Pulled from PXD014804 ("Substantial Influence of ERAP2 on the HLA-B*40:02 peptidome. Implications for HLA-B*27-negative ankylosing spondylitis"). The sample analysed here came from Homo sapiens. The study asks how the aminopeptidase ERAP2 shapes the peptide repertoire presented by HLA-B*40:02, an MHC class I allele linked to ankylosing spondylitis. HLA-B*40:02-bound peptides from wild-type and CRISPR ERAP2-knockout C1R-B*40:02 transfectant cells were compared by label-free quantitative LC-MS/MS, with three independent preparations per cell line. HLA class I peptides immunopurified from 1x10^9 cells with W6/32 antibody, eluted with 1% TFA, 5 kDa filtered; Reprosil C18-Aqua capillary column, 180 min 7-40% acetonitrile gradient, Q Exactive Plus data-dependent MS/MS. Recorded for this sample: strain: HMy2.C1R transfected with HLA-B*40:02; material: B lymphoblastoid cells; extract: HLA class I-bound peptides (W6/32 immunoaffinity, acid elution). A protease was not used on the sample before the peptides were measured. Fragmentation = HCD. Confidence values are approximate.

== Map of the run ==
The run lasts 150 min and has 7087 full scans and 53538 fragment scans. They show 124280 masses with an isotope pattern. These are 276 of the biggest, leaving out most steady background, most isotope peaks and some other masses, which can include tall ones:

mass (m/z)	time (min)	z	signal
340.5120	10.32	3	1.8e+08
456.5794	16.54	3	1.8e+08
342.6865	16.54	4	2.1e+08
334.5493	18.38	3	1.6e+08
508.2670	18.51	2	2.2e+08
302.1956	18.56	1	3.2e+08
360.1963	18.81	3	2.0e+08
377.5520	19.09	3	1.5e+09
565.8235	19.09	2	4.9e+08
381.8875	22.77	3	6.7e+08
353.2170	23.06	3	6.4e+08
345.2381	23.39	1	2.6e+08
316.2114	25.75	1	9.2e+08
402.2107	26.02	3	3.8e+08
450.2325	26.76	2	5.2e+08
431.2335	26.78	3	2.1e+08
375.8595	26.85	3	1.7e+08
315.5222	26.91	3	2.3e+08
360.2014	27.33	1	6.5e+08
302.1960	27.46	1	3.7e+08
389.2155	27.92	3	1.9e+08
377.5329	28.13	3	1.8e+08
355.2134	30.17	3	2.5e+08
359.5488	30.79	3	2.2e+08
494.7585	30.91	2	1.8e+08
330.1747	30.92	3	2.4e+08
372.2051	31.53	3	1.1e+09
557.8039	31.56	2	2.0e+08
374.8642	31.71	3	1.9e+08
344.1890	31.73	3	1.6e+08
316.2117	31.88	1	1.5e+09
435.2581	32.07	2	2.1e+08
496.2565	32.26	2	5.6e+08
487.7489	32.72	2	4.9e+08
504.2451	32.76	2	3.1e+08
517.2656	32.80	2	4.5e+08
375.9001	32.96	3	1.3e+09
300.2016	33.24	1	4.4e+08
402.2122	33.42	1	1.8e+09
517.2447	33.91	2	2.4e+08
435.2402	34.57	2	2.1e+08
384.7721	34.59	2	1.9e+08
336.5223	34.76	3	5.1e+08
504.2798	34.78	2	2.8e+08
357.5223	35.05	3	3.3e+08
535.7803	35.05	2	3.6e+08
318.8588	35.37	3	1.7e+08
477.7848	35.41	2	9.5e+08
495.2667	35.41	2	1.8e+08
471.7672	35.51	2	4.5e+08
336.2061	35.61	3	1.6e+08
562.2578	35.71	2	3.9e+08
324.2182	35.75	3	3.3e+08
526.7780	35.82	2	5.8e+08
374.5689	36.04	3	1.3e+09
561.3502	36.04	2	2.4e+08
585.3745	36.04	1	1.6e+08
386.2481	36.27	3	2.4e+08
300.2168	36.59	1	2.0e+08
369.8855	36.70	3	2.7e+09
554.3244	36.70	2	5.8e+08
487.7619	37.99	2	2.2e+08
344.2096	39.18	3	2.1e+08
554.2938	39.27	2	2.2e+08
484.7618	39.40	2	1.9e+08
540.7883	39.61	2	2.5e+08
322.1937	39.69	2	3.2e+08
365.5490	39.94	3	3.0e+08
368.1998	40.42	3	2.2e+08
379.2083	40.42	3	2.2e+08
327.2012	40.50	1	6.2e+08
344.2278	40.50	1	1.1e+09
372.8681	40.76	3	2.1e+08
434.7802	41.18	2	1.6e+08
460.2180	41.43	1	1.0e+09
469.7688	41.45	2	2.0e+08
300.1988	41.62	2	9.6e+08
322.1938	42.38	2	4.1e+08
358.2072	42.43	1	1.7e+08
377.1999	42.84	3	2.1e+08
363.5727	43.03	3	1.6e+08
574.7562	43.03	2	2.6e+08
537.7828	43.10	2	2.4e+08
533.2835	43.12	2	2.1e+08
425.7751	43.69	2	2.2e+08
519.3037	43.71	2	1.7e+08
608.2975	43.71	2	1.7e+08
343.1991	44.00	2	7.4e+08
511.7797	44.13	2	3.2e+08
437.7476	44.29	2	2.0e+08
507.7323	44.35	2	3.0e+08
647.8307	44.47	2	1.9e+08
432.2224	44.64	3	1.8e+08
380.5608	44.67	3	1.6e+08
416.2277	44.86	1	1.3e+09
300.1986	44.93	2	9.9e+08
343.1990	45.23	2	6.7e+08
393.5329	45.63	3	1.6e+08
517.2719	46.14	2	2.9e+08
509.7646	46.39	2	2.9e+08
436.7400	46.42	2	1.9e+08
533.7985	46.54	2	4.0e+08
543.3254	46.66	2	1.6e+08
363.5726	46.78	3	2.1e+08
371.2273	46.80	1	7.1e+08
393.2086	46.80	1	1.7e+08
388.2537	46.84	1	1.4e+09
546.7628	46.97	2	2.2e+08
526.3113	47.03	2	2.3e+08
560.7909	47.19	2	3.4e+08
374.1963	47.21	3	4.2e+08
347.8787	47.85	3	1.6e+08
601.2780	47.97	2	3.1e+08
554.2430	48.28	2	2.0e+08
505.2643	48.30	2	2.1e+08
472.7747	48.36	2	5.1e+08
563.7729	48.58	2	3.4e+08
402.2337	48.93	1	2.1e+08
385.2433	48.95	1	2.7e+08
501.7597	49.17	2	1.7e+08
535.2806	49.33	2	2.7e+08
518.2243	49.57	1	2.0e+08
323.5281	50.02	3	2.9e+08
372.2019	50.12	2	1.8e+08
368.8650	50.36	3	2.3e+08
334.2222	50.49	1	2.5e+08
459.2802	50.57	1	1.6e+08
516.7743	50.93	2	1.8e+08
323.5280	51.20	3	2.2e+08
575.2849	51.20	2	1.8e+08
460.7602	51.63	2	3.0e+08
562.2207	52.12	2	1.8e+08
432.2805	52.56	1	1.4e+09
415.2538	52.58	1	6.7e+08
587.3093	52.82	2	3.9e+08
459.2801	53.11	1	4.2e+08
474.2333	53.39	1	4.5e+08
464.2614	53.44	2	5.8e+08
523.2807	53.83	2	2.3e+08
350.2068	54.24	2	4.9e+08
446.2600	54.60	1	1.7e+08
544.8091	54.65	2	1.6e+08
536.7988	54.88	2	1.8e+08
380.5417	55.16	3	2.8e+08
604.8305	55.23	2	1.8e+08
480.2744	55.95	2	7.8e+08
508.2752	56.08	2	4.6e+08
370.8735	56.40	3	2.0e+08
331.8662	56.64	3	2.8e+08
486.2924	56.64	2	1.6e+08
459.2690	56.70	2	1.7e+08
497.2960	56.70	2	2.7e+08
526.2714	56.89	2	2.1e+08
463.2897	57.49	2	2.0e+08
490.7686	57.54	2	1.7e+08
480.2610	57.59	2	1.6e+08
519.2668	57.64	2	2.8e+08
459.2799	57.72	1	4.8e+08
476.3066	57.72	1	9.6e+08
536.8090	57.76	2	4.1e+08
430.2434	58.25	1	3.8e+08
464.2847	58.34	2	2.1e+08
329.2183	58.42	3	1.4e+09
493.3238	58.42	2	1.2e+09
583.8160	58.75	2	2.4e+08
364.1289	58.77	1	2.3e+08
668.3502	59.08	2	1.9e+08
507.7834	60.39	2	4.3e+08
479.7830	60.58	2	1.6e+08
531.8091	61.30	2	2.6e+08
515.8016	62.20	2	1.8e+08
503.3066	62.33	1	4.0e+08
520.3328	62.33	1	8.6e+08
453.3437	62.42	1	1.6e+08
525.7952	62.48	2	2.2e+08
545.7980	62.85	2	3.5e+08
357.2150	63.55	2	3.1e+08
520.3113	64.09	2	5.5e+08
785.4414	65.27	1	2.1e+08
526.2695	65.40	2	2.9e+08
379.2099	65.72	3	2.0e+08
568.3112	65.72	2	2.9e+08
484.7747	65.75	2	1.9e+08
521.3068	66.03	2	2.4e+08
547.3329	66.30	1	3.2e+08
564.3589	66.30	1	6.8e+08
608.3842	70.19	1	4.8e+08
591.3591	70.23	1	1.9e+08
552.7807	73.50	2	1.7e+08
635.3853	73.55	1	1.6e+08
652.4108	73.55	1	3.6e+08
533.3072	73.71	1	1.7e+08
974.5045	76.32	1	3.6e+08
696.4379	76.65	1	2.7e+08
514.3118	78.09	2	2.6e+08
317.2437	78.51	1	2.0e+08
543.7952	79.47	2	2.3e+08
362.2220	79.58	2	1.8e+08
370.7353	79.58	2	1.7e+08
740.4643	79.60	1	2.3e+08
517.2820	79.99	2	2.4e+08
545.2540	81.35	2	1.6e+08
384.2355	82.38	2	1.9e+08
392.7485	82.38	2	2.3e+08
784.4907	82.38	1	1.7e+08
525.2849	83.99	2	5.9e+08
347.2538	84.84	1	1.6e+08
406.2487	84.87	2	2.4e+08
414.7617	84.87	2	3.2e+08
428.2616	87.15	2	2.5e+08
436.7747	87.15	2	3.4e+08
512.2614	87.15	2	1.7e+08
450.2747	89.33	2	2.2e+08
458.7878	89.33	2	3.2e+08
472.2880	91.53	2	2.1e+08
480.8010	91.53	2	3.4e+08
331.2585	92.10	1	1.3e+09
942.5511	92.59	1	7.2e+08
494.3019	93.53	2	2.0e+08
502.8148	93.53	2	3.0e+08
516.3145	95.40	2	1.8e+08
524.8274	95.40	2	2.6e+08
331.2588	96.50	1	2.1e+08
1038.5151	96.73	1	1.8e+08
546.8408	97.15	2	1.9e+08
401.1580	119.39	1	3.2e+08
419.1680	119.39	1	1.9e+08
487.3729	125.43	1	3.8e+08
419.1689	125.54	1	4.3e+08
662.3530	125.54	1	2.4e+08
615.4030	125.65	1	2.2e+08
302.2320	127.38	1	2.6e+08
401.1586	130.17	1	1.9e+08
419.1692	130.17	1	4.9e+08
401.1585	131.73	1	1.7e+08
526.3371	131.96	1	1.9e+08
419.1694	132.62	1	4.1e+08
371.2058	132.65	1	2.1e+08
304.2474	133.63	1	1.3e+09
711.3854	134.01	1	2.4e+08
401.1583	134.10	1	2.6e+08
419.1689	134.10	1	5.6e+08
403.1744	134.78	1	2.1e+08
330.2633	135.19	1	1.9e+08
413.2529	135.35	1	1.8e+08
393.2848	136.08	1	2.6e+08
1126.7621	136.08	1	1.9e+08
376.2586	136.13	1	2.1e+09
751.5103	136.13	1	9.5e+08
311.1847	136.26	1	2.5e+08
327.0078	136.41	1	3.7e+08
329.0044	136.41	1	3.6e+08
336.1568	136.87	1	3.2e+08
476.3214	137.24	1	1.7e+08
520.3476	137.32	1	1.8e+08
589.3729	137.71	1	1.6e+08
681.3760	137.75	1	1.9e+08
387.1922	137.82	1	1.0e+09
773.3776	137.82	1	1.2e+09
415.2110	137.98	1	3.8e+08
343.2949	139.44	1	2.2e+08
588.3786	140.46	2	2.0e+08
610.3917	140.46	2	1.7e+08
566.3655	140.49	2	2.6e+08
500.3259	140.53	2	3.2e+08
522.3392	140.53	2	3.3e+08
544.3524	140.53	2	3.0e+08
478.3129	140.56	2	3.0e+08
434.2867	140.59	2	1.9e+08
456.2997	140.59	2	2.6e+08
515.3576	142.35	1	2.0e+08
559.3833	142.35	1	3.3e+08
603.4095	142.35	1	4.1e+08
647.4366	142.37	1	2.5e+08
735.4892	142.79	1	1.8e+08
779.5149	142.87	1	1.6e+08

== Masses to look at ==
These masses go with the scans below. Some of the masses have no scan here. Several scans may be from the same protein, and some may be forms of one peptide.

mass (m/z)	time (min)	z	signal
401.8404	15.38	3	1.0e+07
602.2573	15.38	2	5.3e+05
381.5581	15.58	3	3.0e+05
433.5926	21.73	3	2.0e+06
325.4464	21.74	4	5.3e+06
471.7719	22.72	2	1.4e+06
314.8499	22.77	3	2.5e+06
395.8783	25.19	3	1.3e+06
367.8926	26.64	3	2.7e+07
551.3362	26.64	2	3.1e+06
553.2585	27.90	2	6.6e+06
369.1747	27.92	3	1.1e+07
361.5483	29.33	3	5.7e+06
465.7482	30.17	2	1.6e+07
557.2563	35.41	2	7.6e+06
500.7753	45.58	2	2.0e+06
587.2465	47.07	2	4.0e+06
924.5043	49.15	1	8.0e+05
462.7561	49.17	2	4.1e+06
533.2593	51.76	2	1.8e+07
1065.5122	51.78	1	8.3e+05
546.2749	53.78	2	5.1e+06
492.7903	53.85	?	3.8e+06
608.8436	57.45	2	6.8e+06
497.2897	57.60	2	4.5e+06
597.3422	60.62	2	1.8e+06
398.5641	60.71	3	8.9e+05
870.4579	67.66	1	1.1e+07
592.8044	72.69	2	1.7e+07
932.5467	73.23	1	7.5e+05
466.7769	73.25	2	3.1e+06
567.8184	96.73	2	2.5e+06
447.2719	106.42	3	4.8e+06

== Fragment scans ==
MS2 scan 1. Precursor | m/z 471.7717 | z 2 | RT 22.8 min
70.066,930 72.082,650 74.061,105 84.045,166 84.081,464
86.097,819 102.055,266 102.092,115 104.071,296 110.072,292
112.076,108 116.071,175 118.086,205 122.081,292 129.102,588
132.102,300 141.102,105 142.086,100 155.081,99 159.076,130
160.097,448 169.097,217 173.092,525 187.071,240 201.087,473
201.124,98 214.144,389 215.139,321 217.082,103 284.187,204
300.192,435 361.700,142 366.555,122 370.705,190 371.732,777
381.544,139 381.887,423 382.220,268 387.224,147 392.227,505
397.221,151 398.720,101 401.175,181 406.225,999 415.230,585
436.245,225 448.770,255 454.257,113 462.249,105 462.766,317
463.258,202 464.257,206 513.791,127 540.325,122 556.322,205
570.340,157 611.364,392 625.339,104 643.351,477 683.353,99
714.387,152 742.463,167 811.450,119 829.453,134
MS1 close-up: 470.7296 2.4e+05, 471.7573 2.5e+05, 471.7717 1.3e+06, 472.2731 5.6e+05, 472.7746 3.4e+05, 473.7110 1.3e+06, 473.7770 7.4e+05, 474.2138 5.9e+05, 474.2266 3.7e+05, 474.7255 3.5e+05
Plausible peptides:
1. AEARKSPAL (0.99)
Source protein: Inositol hexakisphosphate and diphosphoinositol-pentakisphosphate kinase 2 (PPIP5K2, O43314) (or a close relative)
Annotated peaks:
  132.10 y1
  300.19 y3
  387.22 y4
  742.46 y7
  371.73 y7²⁺
  201.09 b2
  556.32 b5
  643.35 b6
  370.71 b7²⁺
  811.45 b8
  406.23 b8²⁺
  625.34 b6-H2O
  361.70 b7-H2O²⁺
  397.22 b8-H2O²⁺
  173.09 a2
  462.77 prec-H2O²⁺
  463.26 prec-NH3²⁺
  141.10 internal-PA-CO
  169.10 internal-PA
  70.07 imm P
  84.05 imm E-H2O
  84.08 imm K-NH3
  86.10 imm L/I
  102.06 imm E

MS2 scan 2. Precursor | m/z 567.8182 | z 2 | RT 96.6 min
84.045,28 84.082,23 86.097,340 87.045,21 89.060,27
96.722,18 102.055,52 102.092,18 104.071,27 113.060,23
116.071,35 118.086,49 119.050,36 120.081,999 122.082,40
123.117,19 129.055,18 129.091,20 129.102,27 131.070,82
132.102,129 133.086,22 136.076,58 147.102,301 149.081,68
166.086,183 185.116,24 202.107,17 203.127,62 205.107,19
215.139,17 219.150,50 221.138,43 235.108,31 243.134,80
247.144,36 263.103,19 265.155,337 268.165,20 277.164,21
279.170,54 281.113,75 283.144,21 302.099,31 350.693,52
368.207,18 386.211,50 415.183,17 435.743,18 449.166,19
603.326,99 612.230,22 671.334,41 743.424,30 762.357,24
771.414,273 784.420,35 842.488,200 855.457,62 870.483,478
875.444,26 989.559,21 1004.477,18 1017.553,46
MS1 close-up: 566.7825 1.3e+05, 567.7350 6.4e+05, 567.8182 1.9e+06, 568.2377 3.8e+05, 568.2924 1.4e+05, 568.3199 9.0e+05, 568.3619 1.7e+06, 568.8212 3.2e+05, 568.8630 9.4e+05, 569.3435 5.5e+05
Plausible peptides:
1. REGIFPAVFV (0.85)
Source protein: SH3 domain-containing protein 19 (SH3D19, Q5HYK7)
Annotated peaks:
  118.09 y1
  265.16 y2
  603.33 b5
  350.69 b6²⁺
  771.41 b7
  386.21 b7²⁺
  870.48 b8
  435.74 b8²⁺
  1017.55 b9
  247.14 y2-H2O
  743.42 a7
  842.49 a8
  989.56 a9
  268.17 internal-PAV
  84.05 imm E-H2O
  86.10 imm L/I
  102.06 imm E
  120.08 imm F

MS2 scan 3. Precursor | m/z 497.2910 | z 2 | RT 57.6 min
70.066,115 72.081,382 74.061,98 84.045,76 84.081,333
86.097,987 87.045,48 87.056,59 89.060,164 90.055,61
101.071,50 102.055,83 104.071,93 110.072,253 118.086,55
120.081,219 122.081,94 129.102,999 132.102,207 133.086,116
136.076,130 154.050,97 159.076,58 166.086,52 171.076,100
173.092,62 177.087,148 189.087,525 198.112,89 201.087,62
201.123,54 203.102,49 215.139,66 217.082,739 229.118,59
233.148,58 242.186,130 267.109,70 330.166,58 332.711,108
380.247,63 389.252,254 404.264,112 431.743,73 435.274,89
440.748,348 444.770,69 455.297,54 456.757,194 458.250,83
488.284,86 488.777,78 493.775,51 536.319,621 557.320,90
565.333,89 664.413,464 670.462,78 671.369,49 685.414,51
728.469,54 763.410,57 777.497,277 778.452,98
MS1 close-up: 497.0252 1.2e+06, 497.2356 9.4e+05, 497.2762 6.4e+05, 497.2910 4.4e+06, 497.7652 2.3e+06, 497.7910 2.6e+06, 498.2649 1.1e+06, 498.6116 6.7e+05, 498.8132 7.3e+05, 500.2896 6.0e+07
Plausible peptides:
1. SELKTFRL (0.98)
Source protein: Protein NLRC5 (NLRC5, Q86WI3)
Annotated peaks:
  132.10 y1
  435.27 y3
  536.32 y4
  664.41 y5
  332.71 y5²⁺
  777.50 y6
  389.25 y6²⁺
  217.08 b2
  330.17 b3
  431.74 b7²⁺
  380.25 y6-H2O²⁺
  444.77 y7-H2O²⁺
  189.09 a2
  488.28 prec-H2O²⁺
  488.78 prec-NH3²⁺
  242.19 internal-LK
  74.06 imm T
  84.05 imm E-H2O
  84.08 imm K-NH3
  86.10 imm L/I
  102.06 imm E
  120.08 imm F

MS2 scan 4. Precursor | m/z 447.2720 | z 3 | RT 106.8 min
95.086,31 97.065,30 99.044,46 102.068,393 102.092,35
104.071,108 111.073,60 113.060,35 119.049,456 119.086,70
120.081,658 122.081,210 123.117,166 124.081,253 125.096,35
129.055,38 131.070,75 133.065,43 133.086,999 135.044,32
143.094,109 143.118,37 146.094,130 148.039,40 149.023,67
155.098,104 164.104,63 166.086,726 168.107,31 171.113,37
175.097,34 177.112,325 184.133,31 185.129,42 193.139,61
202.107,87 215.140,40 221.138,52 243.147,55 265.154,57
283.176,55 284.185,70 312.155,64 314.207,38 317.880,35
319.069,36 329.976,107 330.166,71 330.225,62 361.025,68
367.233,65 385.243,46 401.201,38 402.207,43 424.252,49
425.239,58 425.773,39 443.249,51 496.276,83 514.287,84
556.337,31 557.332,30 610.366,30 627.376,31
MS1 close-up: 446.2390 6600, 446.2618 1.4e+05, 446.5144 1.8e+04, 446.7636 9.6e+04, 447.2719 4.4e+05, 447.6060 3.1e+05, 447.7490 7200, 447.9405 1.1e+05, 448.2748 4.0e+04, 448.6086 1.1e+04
Plausible peptides: unidentified

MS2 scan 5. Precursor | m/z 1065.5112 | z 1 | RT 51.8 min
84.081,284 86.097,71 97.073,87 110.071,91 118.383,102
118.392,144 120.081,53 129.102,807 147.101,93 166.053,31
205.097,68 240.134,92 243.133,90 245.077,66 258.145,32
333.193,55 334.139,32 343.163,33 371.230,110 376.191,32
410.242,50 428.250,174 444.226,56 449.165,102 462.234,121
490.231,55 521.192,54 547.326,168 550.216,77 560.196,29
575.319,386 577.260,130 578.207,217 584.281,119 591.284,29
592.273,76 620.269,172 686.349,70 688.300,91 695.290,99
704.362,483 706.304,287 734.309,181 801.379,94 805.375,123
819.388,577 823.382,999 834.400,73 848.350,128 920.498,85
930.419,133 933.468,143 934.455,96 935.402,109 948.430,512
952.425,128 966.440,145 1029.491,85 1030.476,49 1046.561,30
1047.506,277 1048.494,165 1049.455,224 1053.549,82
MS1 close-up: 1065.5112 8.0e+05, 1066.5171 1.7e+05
Plausible peptides:
1. LEKGFEDEV (0.99)
Source protein: eIF5-mimic protein 2 (BZW1, Q7L1Q6)
Annotated peaks:
  695.29 y6
  823.38 y7
  952.43 y8
  243.13 b2
  371.23 b3
  428.25 b4
  575.32 b5
  704.36 b6
  819.39 b7
  948.43 b8
  805.38 y7-H2O
  935.40 y8-NH3
  410.24 b4-H2O
  686.35 b6-H2O
  801.38 b7-H2O
  930.42 b8-H2O
  547.33 a5
  1047.51 prec-H2O
  205.10 internal-GF
  240.13 internal-EK-H2O
  245.08 internal-ED
  258.15 internal-EK
  333.19 internal-KGF
  334.14 internal-GFE
  449.17 internal-GFED
  462.23 internal-EKGF
  521.19 internal-FEDE
  84.08 imm K-NH3
  86.10 imm L/I
  120.08 imm F
Probably co-isolated: AEDDFKKVL (1+), giving b5 578.21, b6 706.30, b7 834.40, b8 933.47

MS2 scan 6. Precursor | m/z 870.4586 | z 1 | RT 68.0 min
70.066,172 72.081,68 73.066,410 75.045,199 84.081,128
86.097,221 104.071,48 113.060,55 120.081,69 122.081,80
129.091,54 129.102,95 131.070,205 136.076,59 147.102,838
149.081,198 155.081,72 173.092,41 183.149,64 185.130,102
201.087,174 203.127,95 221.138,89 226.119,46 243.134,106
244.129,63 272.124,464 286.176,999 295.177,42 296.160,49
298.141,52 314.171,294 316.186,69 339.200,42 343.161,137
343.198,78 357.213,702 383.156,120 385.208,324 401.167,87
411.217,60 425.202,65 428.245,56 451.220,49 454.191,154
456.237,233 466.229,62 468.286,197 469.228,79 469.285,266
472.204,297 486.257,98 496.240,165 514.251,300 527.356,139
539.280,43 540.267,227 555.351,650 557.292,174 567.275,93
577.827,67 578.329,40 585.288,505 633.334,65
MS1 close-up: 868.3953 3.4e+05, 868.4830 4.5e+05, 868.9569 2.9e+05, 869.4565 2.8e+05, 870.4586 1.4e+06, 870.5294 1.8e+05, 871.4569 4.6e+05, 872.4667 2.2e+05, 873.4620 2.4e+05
Plausible peptides:
1. ALEEAAGPL (0.90)
Annotated peaks:
  286.18 y3
  357.21 y4
  557.29 y6
  185.13 b2
  314.17 b3
  514.25 b5
  585.29 b6
  339.20 y4-H2O
  539.28 y6-H2O
  425.20 b4-H2O
  496.24 b5-H2O
  567.28 b6-H2O
  486.26 a5
  226.12 internal-AGP
  272.12 internal-EAA
  401.17 internal-EEAA
  70.07 imm P
  86.10 imm L/I

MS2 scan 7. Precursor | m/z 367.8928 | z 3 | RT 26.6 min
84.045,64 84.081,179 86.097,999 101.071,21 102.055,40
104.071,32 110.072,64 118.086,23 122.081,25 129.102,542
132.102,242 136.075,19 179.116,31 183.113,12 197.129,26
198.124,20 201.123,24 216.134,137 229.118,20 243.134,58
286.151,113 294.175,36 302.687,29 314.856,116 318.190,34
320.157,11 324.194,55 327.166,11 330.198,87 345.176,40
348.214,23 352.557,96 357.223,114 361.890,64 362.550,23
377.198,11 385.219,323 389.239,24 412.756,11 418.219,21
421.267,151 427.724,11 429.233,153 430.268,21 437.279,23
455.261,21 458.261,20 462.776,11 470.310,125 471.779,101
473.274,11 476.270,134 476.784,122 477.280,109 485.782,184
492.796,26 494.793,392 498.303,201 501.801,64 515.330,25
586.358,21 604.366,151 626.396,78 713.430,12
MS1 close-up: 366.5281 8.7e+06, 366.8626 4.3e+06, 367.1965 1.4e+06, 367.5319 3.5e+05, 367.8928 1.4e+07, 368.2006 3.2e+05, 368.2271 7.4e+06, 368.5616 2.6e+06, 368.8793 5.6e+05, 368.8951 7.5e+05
Plausible peptides:
1. REVLKSKEL (0.99)
Source protein: Bifunctional methylenetetrahydrofolate dehydrogenase/cyclohydrolase, mitochondrial (MTHFD2, P13995)
Annotated peaks:
  132.10 y1
  389.24 y3
  476.27 y4
  604.37 y5
  302.69 y5²⁺
  286.15 b2
  385.22 b3
  498.30 b4
  626.40 b5
  713.43 b6
  421.27 b7²⁺
  485.78 b8²⁺
  243.13 y2-H2O
  458.26 y4-H2O
  586.36 y5-H2O
  294.18 y5-NH3²⁺
  348.21 b6-H2O²⁺
  412.76 b7-NH3²⁺
  476.78 b8-H2O²⁺
  470.31 a4
  361.89 prec-H2O³⁺
  198.12 internal-KS-H2O
  201.12 internal-EV-CO
  216.13 internal-KS
  229.12 internal-EV
  327.17 internal-SKE-H2O
  345.18 internal-SKE
  473.27 internal-KSKE
  84.05 imm E-H2O
  84.08 imm K-NH3
  86.10 imm L/I
  102.06 imm E

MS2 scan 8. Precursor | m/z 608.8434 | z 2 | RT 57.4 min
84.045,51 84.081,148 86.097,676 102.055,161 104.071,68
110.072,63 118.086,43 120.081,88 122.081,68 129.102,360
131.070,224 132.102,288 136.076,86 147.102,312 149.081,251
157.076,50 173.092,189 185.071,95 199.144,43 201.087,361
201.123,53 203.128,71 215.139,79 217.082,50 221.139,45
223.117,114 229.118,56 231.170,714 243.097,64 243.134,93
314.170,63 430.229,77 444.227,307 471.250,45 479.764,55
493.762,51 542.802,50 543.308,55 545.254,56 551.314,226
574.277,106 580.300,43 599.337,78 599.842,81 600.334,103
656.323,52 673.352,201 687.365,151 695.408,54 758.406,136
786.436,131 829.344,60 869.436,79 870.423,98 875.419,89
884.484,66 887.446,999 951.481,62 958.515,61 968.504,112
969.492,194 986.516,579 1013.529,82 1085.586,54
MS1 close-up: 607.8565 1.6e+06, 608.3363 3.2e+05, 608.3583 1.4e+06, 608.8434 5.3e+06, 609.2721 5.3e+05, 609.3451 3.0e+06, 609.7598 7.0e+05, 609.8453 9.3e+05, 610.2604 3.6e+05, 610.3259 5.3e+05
Plausible peptides:
1. AEIKTTNEVVL (0.99)
Source protein: Echinoderm microtubule-associated protein-like 4 (EML4, Q9HC35)
Annotated peaks:
  132.10 y1
  231.17 y2
  201.09 b2
  314.17 b3
  758.41 b7
  887.45 b8
  444.23 b8²⁺
  986.52 b9
  493.76 b9²⁺
  1085.59 b10
  869.44 b8-H2O
  870.42 b8-NH3
  968.50 b9-H2O
  969.49 b9-NH3
  173.09 a2
  958.52 a9
  599.84 prec-H2O²⁺
  600.33 prec-NH3²⁺
  199.14 internal-VV
  201.12 internal-EV-CO
  215.14 internal-EI-CO
  229.12 internal-EV
  243.13 internal-EI
  84.05 imm E-H2O
  84.08 imm K-NH3
  86.10 imm L/I
  102.06 imm E

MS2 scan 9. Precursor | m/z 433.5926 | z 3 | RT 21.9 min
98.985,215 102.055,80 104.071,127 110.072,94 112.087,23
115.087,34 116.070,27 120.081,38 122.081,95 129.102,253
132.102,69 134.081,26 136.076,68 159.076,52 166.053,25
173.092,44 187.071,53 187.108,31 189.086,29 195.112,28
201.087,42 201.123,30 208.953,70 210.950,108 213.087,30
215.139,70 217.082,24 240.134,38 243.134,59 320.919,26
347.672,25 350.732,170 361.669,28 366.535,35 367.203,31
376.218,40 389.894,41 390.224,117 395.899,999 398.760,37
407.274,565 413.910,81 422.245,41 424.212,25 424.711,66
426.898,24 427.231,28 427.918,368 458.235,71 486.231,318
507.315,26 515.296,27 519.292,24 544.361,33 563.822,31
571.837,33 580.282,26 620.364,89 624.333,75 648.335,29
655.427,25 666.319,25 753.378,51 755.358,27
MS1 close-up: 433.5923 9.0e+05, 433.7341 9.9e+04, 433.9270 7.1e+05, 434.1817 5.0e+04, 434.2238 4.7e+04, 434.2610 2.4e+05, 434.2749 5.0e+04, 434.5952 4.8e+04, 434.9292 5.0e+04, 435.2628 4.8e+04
Plausible peptides:
1. REAELRKQRL (0.99)
Source protein: Guanine nucleotide-binding protein-like 3 (GNL3, Q9BVP2)
Annotated peaks:
  132.10 y1
  544.36 y4
  350.73 y5²⁺
  407.27 y6²⁺
  507.32 y8²⁺
  571.84 y9²⁺
  486.23 b4
  398.76 y6-NH3²⁺
  458.24 a4
  427.92 prec-NH3³⁺
  102.06 imm E
  112.09 imm R-NH3

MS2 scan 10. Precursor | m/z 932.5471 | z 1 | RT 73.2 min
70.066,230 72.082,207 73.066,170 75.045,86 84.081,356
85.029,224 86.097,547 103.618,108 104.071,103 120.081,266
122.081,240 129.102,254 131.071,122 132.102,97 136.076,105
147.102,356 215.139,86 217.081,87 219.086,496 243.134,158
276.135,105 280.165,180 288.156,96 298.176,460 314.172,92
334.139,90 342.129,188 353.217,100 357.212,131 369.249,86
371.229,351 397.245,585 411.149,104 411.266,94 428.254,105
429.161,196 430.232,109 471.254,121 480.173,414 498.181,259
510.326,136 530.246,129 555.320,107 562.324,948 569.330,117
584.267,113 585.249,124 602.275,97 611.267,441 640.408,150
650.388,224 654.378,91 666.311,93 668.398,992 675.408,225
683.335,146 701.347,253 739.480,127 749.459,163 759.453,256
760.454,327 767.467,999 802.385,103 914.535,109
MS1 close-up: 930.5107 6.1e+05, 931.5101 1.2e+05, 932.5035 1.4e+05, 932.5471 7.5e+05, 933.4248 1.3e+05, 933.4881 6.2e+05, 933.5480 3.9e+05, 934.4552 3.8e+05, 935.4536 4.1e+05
Plausible peptides:
1. KELPTVVF (0.99)
Source protein: Guanine nucleotide-binding protein-like 3 (GNL3, Q9BVP2)
Annotated peaks:
  562.32 y5
  675.41 y6
  371.23 b3
  569.33 b5
  668.40 b6
  767.47 b7
  650.39 b6-H2O
  749.46 b7-H2O
  914.54 prec-H2O
  280.17 internal-PTV-H2O
  298.18 internal-PTV
  397.25 internal-PTVV
  70.07 imm P
  72.08 imm V
  84.08 imm K-NH3
  86.10 imm L/I
  120.08 imm F

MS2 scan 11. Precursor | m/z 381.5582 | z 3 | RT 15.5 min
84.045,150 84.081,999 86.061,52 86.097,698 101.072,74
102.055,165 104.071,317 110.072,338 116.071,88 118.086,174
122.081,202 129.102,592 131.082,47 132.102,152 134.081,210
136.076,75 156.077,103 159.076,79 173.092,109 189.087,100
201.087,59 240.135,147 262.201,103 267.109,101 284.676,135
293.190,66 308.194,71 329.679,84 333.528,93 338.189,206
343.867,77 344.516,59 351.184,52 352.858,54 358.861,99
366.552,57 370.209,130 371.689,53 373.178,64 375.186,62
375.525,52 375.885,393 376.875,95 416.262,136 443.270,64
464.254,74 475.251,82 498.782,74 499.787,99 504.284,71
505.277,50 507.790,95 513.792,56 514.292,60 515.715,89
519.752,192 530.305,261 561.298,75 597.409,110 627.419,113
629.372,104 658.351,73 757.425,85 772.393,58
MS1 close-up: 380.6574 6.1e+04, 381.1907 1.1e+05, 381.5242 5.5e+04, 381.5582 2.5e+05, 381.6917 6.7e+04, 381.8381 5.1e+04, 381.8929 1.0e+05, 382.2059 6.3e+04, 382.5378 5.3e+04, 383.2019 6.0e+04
Plausible peptides:
1. KEKQVNQRI (0.99)
Source protein: DNA polymerase kappa (POLK, Q9UBT6)
Annotated peaks:
  132.10 y1
  416.26 y3
  530.31 y4
  629.37 y5
  757.43 y6
  443.27 y7²⁺
  507.79 y8²⁺
  514.29 b4
  498.78 y8-H2O²⁺
  240.14 b2-H2O
  375.89 prec-NH3³⁺
  84.05 imm E-H2O
  84.08 imm K-NH3
  86.10 imm L/I
  101.07 imm Q
  102.06 imm E

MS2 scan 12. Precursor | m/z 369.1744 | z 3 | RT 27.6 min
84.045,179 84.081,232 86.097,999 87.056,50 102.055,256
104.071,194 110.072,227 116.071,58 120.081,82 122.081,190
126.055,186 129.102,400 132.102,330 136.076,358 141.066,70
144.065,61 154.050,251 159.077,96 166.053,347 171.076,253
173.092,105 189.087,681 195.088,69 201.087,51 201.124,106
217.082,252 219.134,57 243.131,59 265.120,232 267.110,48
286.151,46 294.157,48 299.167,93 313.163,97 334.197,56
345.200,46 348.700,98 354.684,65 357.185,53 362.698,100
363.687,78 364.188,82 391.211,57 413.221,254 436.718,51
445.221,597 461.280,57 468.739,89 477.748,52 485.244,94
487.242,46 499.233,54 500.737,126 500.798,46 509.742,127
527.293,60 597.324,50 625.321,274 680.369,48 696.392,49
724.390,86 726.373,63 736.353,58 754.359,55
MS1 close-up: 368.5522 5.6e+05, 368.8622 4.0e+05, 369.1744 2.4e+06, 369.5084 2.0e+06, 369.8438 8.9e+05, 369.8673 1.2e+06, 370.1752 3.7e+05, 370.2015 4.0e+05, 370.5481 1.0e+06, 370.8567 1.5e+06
Plausible peptides:
1. SEYARPHVM(+15.99) (0.90)
2. SEYTRSYVT (0.05)
Different peptides fit this precursor.
Source protein: Arginine-glutamic acid dipeptide repeats protein (RERE, Q9P2R6) (or a close relative)
Annotated peaks (first sequence):
  166.05 y1
  265.12 y2
  499.23 y4
  726.37 y6
  363.69 y6²⁺
  445.22 y7²⁺
  509.74 y8²⁺
  217.08 b2
  201.12 y2-CH4SO
  413.22 y7-CH4SO²⁺
  500.74 y8-H2O²⁺
  189.09 a2
  391.21 internal-YAR
  84.05 imm E-H2O
  102.06 imm E
  110.07 imm H
  136.08 imm Y

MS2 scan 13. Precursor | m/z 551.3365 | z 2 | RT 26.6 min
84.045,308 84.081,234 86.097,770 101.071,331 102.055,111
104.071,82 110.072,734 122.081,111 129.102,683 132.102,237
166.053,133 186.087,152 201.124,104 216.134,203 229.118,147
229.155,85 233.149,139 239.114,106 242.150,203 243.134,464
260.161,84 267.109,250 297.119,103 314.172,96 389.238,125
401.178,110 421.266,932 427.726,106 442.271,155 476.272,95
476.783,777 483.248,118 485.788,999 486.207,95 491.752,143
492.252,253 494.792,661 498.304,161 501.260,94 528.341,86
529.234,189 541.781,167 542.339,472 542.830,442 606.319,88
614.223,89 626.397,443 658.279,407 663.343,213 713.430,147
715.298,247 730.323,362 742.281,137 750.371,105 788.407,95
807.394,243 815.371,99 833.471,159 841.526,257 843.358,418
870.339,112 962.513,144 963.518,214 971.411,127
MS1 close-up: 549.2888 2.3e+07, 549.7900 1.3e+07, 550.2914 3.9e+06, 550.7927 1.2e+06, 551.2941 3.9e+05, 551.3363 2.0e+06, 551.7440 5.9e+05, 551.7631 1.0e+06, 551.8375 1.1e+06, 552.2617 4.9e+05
Same neutral mass as scan 7, in a different charge state and at about the same time. Shared peaks include that scan's b4, b5, b6, b7²⁺, b8²⁺, y1, y3 and y4.
Plausible peptides:
1. REVLKSKEL (0.99)
Source protein: Bifunctional methylenetetrahydrofolate dehydrogenase/cyclohydrolase, mitochondrial (MTHFD2, P13995)
Annotated peaks:
  132.10 y1
  389.24 y3
  476.27 y4
  498.30 b4
  626.40 b5
  713.43 b6
  841.53 b7
  421.27 b7²⁺
  485.79 b8²⁺
  243.13 y2-H2O
  476.78 b8-H2O²⁺
  84.05 imm E-H2O
  84.08 imm K-NH3
  86.10 imm L/I
  102.06 imm E

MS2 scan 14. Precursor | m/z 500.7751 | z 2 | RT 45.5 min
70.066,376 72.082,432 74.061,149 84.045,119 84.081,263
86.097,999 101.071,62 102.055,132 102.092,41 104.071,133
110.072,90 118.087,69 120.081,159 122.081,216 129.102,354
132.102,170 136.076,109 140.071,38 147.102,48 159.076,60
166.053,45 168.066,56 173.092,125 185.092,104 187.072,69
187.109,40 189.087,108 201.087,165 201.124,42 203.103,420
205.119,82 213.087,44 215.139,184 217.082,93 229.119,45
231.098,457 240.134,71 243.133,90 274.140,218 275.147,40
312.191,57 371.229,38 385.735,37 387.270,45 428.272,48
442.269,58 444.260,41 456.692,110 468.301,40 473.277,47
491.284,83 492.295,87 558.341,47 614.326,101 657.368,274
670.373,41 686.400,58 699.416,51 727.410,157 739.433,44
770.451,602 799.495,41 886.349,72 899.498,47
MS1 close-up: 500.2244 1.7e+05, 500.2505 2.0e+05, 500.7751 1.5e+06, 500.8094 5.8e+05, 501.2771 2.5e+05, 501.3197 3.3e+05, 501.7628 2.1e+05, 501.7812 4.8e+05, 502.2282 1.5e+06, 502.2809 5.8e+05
Plausible peptides:
1. TEINRLPSA (0.99)
Source protein: N-acetyltransferase ESCO2 (ESCO2, Q56NI9)
Annotated peaks:
  274.14 y3
  657.37 y6
  770.45 y7
  899.50 y8
  231.10 b2
  614.33 b5
  727.41 b6
  159.08 y2-H2O
  213.09 b2-H2O
  74.06 a1
  203.10 a2
  699.42 a6
  185.09 internal-PS
  215.14 internal-EI-CO
  243.13 internal-EI
  70.07 imm P
  84.05 imm E-H2O
  86.10 imm L/I
  102.06 imm E

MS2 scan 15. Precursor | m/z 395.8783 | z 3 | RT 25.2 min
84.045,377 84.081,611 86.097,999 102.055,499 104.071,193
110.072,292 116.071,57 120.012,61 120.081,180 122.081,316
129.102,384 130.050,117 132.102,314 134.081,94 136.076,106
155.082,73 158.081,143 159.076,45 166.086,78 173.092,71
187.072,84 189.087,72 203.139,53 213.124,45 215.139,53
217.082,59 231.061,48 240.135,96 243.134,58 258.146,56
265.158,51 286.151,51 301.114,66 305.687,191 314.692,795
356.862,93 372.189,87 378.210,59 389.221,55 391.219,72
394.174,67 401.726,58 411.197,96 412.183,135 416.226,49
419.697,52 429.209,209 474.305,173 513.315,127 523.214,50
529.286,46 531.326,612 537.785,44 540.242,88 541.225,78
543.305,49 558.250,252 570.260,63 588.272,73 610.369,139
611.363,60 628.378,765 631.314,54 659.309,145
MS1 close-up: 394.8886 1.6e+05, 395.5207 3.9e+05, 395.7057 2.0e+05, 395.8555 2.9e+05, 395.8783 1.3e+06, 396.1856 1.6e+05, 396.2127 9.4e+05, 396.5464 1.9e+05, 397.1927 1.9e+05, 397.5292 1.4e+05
Plausible peptides:
1. KENGEPGTRVV (0.99)
Source protein: Securin (PTTG1, O95997)
Annotated peaks:
  474.31 y4
  531.33 y5
  628.38 y6
  314.69 y6²⁺
  258.15 b2
  372.19 b3
  429.21 b4
  558.25 b5
  513.32 y5-H2O
  610.37 y6-H2O
  305.69 y6-H2O²⁺
  240.14 b2-H2O
  411.20 b4-H2O
  412.18 b4-NH3
  540.24 b5-H2O
  541.23 b5-NH3
  301.11 internal-ENG
  84.05 imm E-H2O
  84.08 imm K-NH3
  102.06 imm E

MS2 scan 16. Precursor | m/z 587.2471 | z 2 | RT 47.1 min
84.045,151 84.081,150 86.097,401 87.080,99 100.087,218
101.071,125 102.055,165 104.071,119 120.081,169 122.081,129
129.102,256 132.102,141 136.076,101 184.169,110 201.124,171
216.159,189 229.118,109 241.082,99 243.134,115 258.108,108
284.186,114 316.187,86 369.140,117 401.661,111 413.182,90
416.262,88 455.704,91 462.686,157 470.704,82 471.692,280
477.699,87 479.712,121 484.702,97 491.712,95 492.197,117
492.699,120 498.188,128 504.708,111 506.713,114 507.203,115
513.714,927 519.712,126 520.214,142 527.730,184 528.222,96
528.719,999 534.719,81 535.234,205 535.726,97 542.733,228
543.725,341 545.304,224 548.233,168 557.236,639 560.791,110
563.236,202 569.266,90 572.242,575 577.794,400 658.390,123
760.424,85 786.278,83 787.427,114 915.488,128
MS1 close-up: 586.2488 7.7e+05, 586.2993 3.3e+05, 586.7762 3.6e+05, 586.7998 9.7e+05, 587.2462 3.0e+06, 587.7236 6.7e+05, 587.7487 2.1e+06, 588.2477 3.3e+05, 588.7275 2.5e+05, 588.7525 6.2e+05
Plausible peptides: none found

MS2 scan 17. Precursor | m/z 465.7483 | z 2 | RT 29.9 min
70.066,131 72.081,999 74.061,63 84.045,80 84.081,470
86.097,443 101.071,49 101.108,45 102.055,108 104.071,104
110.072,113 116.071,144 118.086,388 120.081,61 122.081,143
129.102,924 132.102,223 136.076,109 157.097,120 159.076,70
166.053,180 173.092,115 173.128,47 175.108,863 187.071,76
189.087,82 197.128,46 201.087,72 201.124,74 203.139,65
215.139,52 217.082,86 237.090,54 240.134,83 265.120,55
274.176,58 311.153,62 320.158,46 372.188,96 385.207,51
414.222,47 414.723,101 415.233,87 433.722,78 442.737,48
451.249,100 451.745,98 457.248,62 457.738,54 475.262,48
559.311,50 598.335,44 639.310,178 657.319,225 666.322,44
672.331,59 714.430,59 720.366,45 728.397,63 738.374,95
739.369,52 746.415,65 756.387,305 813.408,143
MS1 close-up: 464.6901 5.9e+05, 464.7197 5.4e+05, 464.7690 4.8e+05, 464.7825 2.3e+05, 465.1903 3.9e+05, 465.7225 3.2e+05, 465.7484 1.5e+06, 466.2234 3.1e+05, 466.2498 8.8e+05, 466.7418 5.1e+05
Plausible peptides:
1. KENPSTVGV (0.99)
Source protein: Exonuclease 1 (EXO1, Q9UQ84)
Annotated peaks:
  118.09 y1
  175.11 y2
  274.18 y3
  559.31 y6
  372.19 b3
  657.32 b6
  756.39 b7
  813.41 b8
  157.10 y2-H2O
  240.13 b2-H2O
  639.31 b6-H2O
  320.16 b6-H2O²⁺
  738.37 b7-H2O
  739.37 b7-NH3
  101.11 a1
  728.40 a7
  173.13 internal-TV-CO
  189.09 internal-ST
  201.12 internal-TV
  385.21 internal-PSTV
  70.07 imm P
  72.08 imm V
  74.06 imm T
  84.05 imm E-H2O
  84.08 imm K-NH3
  102.06 imm E

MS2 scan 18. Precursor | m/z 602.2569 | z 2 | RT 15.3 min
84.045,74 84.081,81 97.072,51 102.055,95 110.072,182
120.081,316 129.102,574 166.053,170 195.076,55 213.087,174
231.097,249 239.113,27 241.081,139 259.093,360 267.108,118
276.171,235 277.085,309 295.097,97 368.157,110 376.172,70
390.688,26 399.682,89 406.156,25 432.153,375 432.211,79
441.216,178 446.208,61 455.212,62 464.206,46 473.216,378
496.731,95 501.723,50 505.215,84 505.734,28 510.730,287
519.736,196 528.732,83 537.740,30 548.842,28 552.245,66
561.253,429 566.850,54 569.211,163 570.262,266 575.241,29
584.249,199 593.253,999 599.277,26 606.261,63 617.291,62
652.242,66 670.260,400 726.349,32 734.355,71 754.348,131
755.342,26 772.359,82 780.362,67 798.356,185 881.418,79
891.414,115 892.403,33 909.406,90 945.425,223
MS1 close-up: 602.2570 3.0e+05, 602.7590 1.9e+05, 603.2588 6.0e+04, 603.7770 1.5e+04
Plausible peptides:
1. EEFKTHHEM(+15.99) (0.99)
Source protein: Bcl-2-associated transcription factor 1 (BCLAF1, Q9NYF8)
Annotated peaks:
  166.05 y1
  295.10 y2
  432.15 y3
  569.21 y4
  670.26 y5
  798.36 y6
  399.68 y6²⁺
  945.43 y7
  473.22 y7²⁺
  537.74 y8²⁺
  259.09 b2
  406.16 b3
  772.36 b6
  909.41 b7
  455.21 b7²⁺
  519.74 b8²⁺
  277.09 y2-H2O
  368.16 y3-CH4SO
  505.22 y4-CH4SO
  606.26 y5-CH4SO
  652.24 y5-H2O
  734.36 y6-CH4SO
  441.22 y7-CH4SO²⁺
  464.21 y7-H2O²⁺
  505.73 y8-CH4SO²⁺
  528.73 y8-H2O²⁺
  241.08 b2-H2O
  617.29 b5-H2O
  754.35 b6-H2O
  755.34 b6-NH3
  891.41 b7-H2O
  892.40 b7-NH3
  446.21 b7-H2O²⁺
  510.73 b8-H2O²⁺
  102.06 a1
  231.10 a2
  570.26 prec-CH4SO²⁺
  593.25 prec-H2O²⁺
  239.11 internal-TH
  267.11 internal-HE
  276.17 internal-FK
  376.17 internal-THH
  84.05 imm E-H2O
  84.08 imm K-NH3
  110.07 imm H
  120.08 imm F

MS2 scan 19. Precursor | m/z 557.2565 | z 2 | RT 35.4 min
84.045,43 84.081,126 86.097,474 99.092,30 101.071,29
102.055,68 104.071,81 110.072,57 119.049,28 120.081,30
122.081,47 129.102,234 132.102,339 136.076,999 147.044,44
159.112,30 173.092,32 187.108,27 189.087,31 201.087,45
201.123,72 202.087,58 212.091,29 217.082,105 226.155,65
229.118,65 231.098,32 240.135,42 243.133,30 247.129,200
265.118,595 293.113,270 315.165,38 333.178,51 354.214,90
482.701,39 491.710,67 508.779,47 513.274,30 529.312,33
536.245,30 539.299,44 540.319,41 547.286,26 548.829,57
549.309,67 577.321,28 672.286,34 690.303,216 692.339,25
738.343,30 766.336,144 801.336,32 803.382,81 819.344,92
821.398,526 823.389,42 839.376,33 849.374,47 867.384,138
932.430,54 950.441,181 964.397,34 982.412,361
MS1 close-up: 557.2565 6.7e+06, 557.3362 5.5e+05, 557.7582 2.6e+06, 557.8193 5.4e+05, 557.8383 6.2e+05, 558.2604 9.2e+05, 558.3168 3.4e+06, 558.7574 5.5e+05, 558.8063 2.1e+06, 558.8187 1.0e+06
Plausible peptides:
1. YESRTETDL (0.99)
Source protein: Proto-oncogene tyrosine-protein kinase Src (SRC, P12931)
Annotated peaks:
  132.10 y1
  247.13 y2
  821.40 y7
  950.44 y8
  293.11 b2
  536.25 b4
  766.34 b6
  867.38 b7
  982.41 b8
  491.71 b8²⁺
  229.12 y2-H2O
  803.38 y7-H2O
  932.43 y8-H2O
  849.37 b7-H2O
  964.40 b8-H2O
  482.70 b8-H2O²⁺
  265.12 a2
  738.34 a6
  189.09 internal-ES-CO
  217.08 internal-ES
  231.10 internal-TE
  84.05 imm E-H2O
  86.10 imm L/I
  102.06 imm E
  136.08 imm Y

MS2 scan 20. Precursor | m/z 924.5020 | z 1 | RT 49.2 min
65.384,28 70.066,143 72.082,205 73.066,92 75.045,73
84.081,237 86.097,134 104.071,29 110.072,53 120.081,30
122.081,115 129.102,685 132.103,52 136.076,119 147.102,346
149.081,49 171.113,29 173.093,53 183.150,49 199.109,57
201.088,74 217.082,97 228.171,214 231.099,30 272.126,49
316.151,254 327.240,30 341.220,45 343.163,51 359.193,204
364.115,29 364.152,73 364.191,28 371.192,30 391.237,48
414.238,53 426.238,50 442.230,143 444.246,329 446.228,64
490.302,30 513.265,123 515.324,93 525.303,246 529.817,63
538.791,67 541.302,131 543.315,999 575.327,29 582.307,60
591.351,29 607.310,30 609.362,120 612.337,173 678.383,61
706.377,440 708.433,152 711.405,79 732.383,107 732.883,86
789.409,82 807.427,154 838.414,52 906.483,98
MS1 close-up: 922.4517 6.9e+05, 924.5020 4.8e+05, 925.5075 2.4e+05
Plausible peptides:
1. TDVKVYTV (0.99)
Source protein: Inositol hexakisphosphate and diphosphoinositol-pentakisphosphate kinase 2 (PPIP5K2, O43314) (or a close relative)
Annotated peaks:
  609.36 y5
  708.43 y6
  217.08 b2
  316.15 b3
  444.25 b4
  543.32 b5
  706.38 b6
  807.43 b7
  591.35 y5-H2O
  426.24 b4-H2O
  525.30 b5-H2O
  789.41 b7-H2O
  678.38 a6
  228.17 internal-VK
  327.24 internal-VKV
  391.24 internal-KVY
  490.30 internal-VKVY
  72.08 imm V
  84.08 imm K-NH3
  136.08 imm Y

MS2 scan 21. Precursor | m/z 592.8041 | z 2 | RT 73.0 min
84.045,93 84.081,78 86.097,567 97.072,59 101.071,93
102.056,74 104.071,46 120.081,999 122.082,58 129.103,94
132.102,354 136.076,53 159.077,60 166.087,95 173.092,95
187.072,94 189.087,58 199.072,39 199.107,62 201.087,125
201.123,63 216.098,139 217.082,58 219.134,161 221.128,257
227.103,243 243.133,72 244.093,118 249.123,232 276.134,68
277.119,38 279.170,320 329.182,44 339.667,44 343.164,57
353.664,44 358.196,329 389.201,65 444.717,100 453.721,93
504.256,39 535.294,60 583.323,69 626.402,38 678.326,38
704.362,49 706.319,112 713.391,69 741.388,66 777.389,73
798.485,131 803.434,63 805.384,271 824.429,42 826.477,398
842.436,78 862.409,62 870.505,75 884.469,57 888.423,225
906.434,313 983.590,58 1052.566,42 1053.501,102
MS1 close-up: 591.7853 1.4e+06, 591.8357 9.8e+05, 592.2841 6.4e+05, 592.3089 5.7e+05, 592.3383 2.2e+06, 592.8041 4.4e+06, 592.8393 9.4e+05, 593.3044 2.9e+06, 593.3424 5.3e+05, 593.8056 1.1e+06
Plausible peptides:
1. SESRM(+15.99)VVTFL (0.99)
Source protein: General transcription factor II-I (GTF2I, P78347)
Annotated peaks:
  132.10 y1
  279.17 y2
  217.08 b2
  706.32 b6
  353.66 b6²⁺
  805.38 b7
  906.43 b8
  453.72 b8²⁺
  1053.50 b9
  199.07 b2-H2O
  741.39 b7-CH4SO
  842.44 b8-CH4SO
  888.42 b8-H2O
  444.72 b8-H2O²⁺
  189.09 a2
  678.33 a6
  777.39 a7
  201.12 internal-VT
  221.13 internal-TF-CO
  249.12 internal-TF
  84.05 imm E-H2O
  86.10 imm L/I
  102.06 imm E
  120.08 imm F

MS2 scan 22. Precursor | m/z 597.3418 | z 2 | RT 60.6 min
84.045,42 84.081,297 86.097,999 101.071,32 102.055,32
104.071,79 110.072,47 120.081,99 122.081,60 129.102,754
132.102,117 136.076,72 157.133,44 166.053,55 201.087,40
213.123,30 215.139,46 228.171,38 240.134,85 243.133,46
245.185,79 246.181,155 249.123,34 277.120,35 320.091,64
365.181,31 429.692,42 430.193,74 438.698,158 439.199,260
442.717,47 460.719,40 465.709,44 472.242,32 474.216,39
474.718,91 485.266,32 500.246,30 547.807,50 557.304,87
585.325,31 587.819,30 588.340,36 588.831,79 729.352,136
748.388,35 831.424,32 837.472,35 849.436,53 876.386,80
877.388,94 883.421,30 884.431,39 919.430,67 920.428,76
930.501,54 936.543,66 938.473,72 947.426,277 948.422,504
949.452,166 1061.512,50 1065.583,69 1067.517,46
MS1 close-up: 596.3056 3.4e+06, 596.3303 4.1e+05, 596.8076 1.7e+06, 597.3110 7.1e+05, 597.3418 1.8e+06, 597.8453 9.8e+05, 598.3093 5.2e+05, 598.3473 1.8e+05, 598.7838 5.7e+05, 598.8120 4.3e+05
Plausible peptides:
1. KEVDIYTVKV (0.99)
Source protein: Protein arginine N-methyltransferase 1 (PRMT1, Q99873)
Annotated peaks:
  246.18 y2
  837.47 y7
  936.54 y8
  1065.58 y9
  472.24 b4
  585.33 b5
  748.39 b6
  849.44 b7
  228.17 y2-H2O
  240.13 b2-H2O
  831.42 b7-H2O
  930.50 b8-H2O
  588.34 prec-H2O²⁺
  588.83 prec-NH3²⁺
  84.05 imm E-H2O
  84.08 imm K-NH3
  86.10 imm L/I
  102.06 imm E
  136.08 imm Y

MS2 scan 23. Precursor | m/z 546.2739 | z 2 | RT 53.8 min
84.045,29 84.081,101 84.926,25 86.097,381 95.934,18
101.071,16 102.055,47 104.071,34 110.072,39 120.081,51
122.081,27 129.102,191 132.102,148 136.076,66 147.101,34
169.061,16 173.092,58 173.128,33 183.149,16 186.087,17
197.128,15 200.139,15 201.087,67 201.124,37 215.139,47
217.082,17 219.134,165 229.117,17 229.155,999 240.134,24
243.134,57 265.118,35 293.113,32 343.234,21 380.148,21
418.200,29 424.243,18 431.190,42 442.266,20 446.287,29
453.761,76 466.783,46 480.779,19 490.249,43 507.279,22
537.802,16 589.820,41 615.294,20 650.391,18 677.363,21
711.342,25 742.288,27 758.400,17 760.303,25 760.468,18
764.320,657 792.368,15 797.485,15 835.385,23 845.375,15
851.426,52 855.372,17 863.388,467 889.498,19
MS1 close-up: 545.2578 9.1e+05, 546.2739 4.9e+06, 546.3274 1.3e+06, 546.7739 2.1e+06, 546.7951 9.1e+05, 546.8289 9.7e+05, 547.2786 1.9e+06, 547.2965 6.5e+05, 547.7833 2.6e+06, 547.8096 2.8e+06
Plausible peptides:
1. FERESDVPL (0.55)
Source protein: Myeloid-derived growth factor (MYDGF, Q969H8), if the peptide is right
Annotated peaks:
  132.10 y1
  229.16 y2
  764.32 b6
  863.39 b7
  845.38 b7-H2O
  197.13 internal-VP
  217.08 internal-ES
  84.05 imm E-H2O
  86.10 imm L/I
  102.06 imm E
  120.08 imm F

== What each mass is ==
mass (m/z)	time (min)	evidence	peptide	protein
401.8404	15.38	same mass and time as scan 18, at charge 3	EEFKTHHEM(+15.99)	BCLAF1
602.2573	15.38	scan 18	EEFKTHHEM(+15.99)	BCLAF1
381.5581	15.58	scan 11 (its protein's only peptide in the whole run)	KEKQVNQRI	POLK (rests on one peptide)
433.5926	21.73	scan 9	REAELRKQRL	GNL3
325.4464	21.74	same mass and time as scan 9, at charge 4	REAELRKQRL	GNL3
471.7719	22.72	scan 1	AEARKSPAL	PPIP5K2 (or a close relative)
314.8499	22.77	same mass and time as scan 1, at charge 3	AEARKSPAL	PPIP5K2 (or a close relative)
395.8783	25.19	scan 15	KENGEPGTRVV	PTTG1
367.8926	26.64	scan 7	REVLKSKEL	MTHFD2
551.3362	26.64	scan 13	REVLKSKEL	MTHFD2
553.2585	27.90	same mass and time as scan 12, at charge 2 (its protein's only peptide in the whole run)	SEYARPHVM(+15.99)	RERE (or a close relative) (rests on one peptide)
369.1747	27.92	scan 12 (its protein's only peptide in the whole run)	SEYARPHVM(+15.99)	RERE (or a close relative) (rests on one peptide)
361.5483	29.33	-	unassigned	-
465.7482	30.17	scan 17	KENPSTVGV	EXO1
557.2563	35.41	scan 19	YESRTETDL	SRC
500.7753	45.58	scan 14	TEINRLPSA	ESCO2
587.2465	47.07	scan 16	unassigned	-
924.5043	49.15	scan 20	TDVKVYTV	PPIP5K2 (or a close relative)
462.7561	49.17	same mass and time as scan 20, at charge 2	TDVKVYTV	PPIP5K2 (or a close relative)
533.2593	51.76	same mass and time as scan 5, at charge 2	LEKGFEDEV	BZW1
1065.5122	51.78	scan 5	LEKGFEDEV	BZW1
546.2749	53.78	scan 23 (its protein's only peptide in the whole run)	FERESDVPL (uncertain)	MYDGF, if the peptide is right (rests on one peptide)
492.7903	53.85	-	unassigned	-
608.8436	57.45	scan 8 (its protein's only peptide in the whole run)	AEIKTTNEVVL	EML4 (rests on one peptide)
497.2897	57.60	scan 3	SELKTFRL	NLRC5
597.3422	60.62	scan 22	KEVDIYTVKV	PRMT1
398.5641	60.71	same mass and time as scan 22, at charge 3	KEVDIYTVKV	PRMT1
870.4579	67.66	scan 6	ALEEAAGPL	-
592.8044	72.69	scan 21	SESRM(+15.99)VVTFL	GTF2I
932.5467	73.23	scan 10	KELPTVVF	GNL3
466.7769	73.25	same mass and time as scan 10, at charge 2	KELPTVVF	GNL3
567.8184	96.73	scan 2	REGIFPAVFV	SH3D19
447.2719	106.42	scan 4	unassigned	-

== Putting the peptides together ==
- Scans 1 and 20: 2 peptides of Inositol hexakisphosphate and diphosphoinositol-pentakisphosphate kinase 2 (PPIP5K2, O43314). These scans cover residues 245-252 and 259-267 of its 1243 residues. Each could also come from a close relative.
- Scans 9 and 10: 2 peptides of Guanine nucleotide-binding protein-like 3 (GNL3, Q9BVP2). These scans cover residues 62-71 and 197-204 of its 549 residues.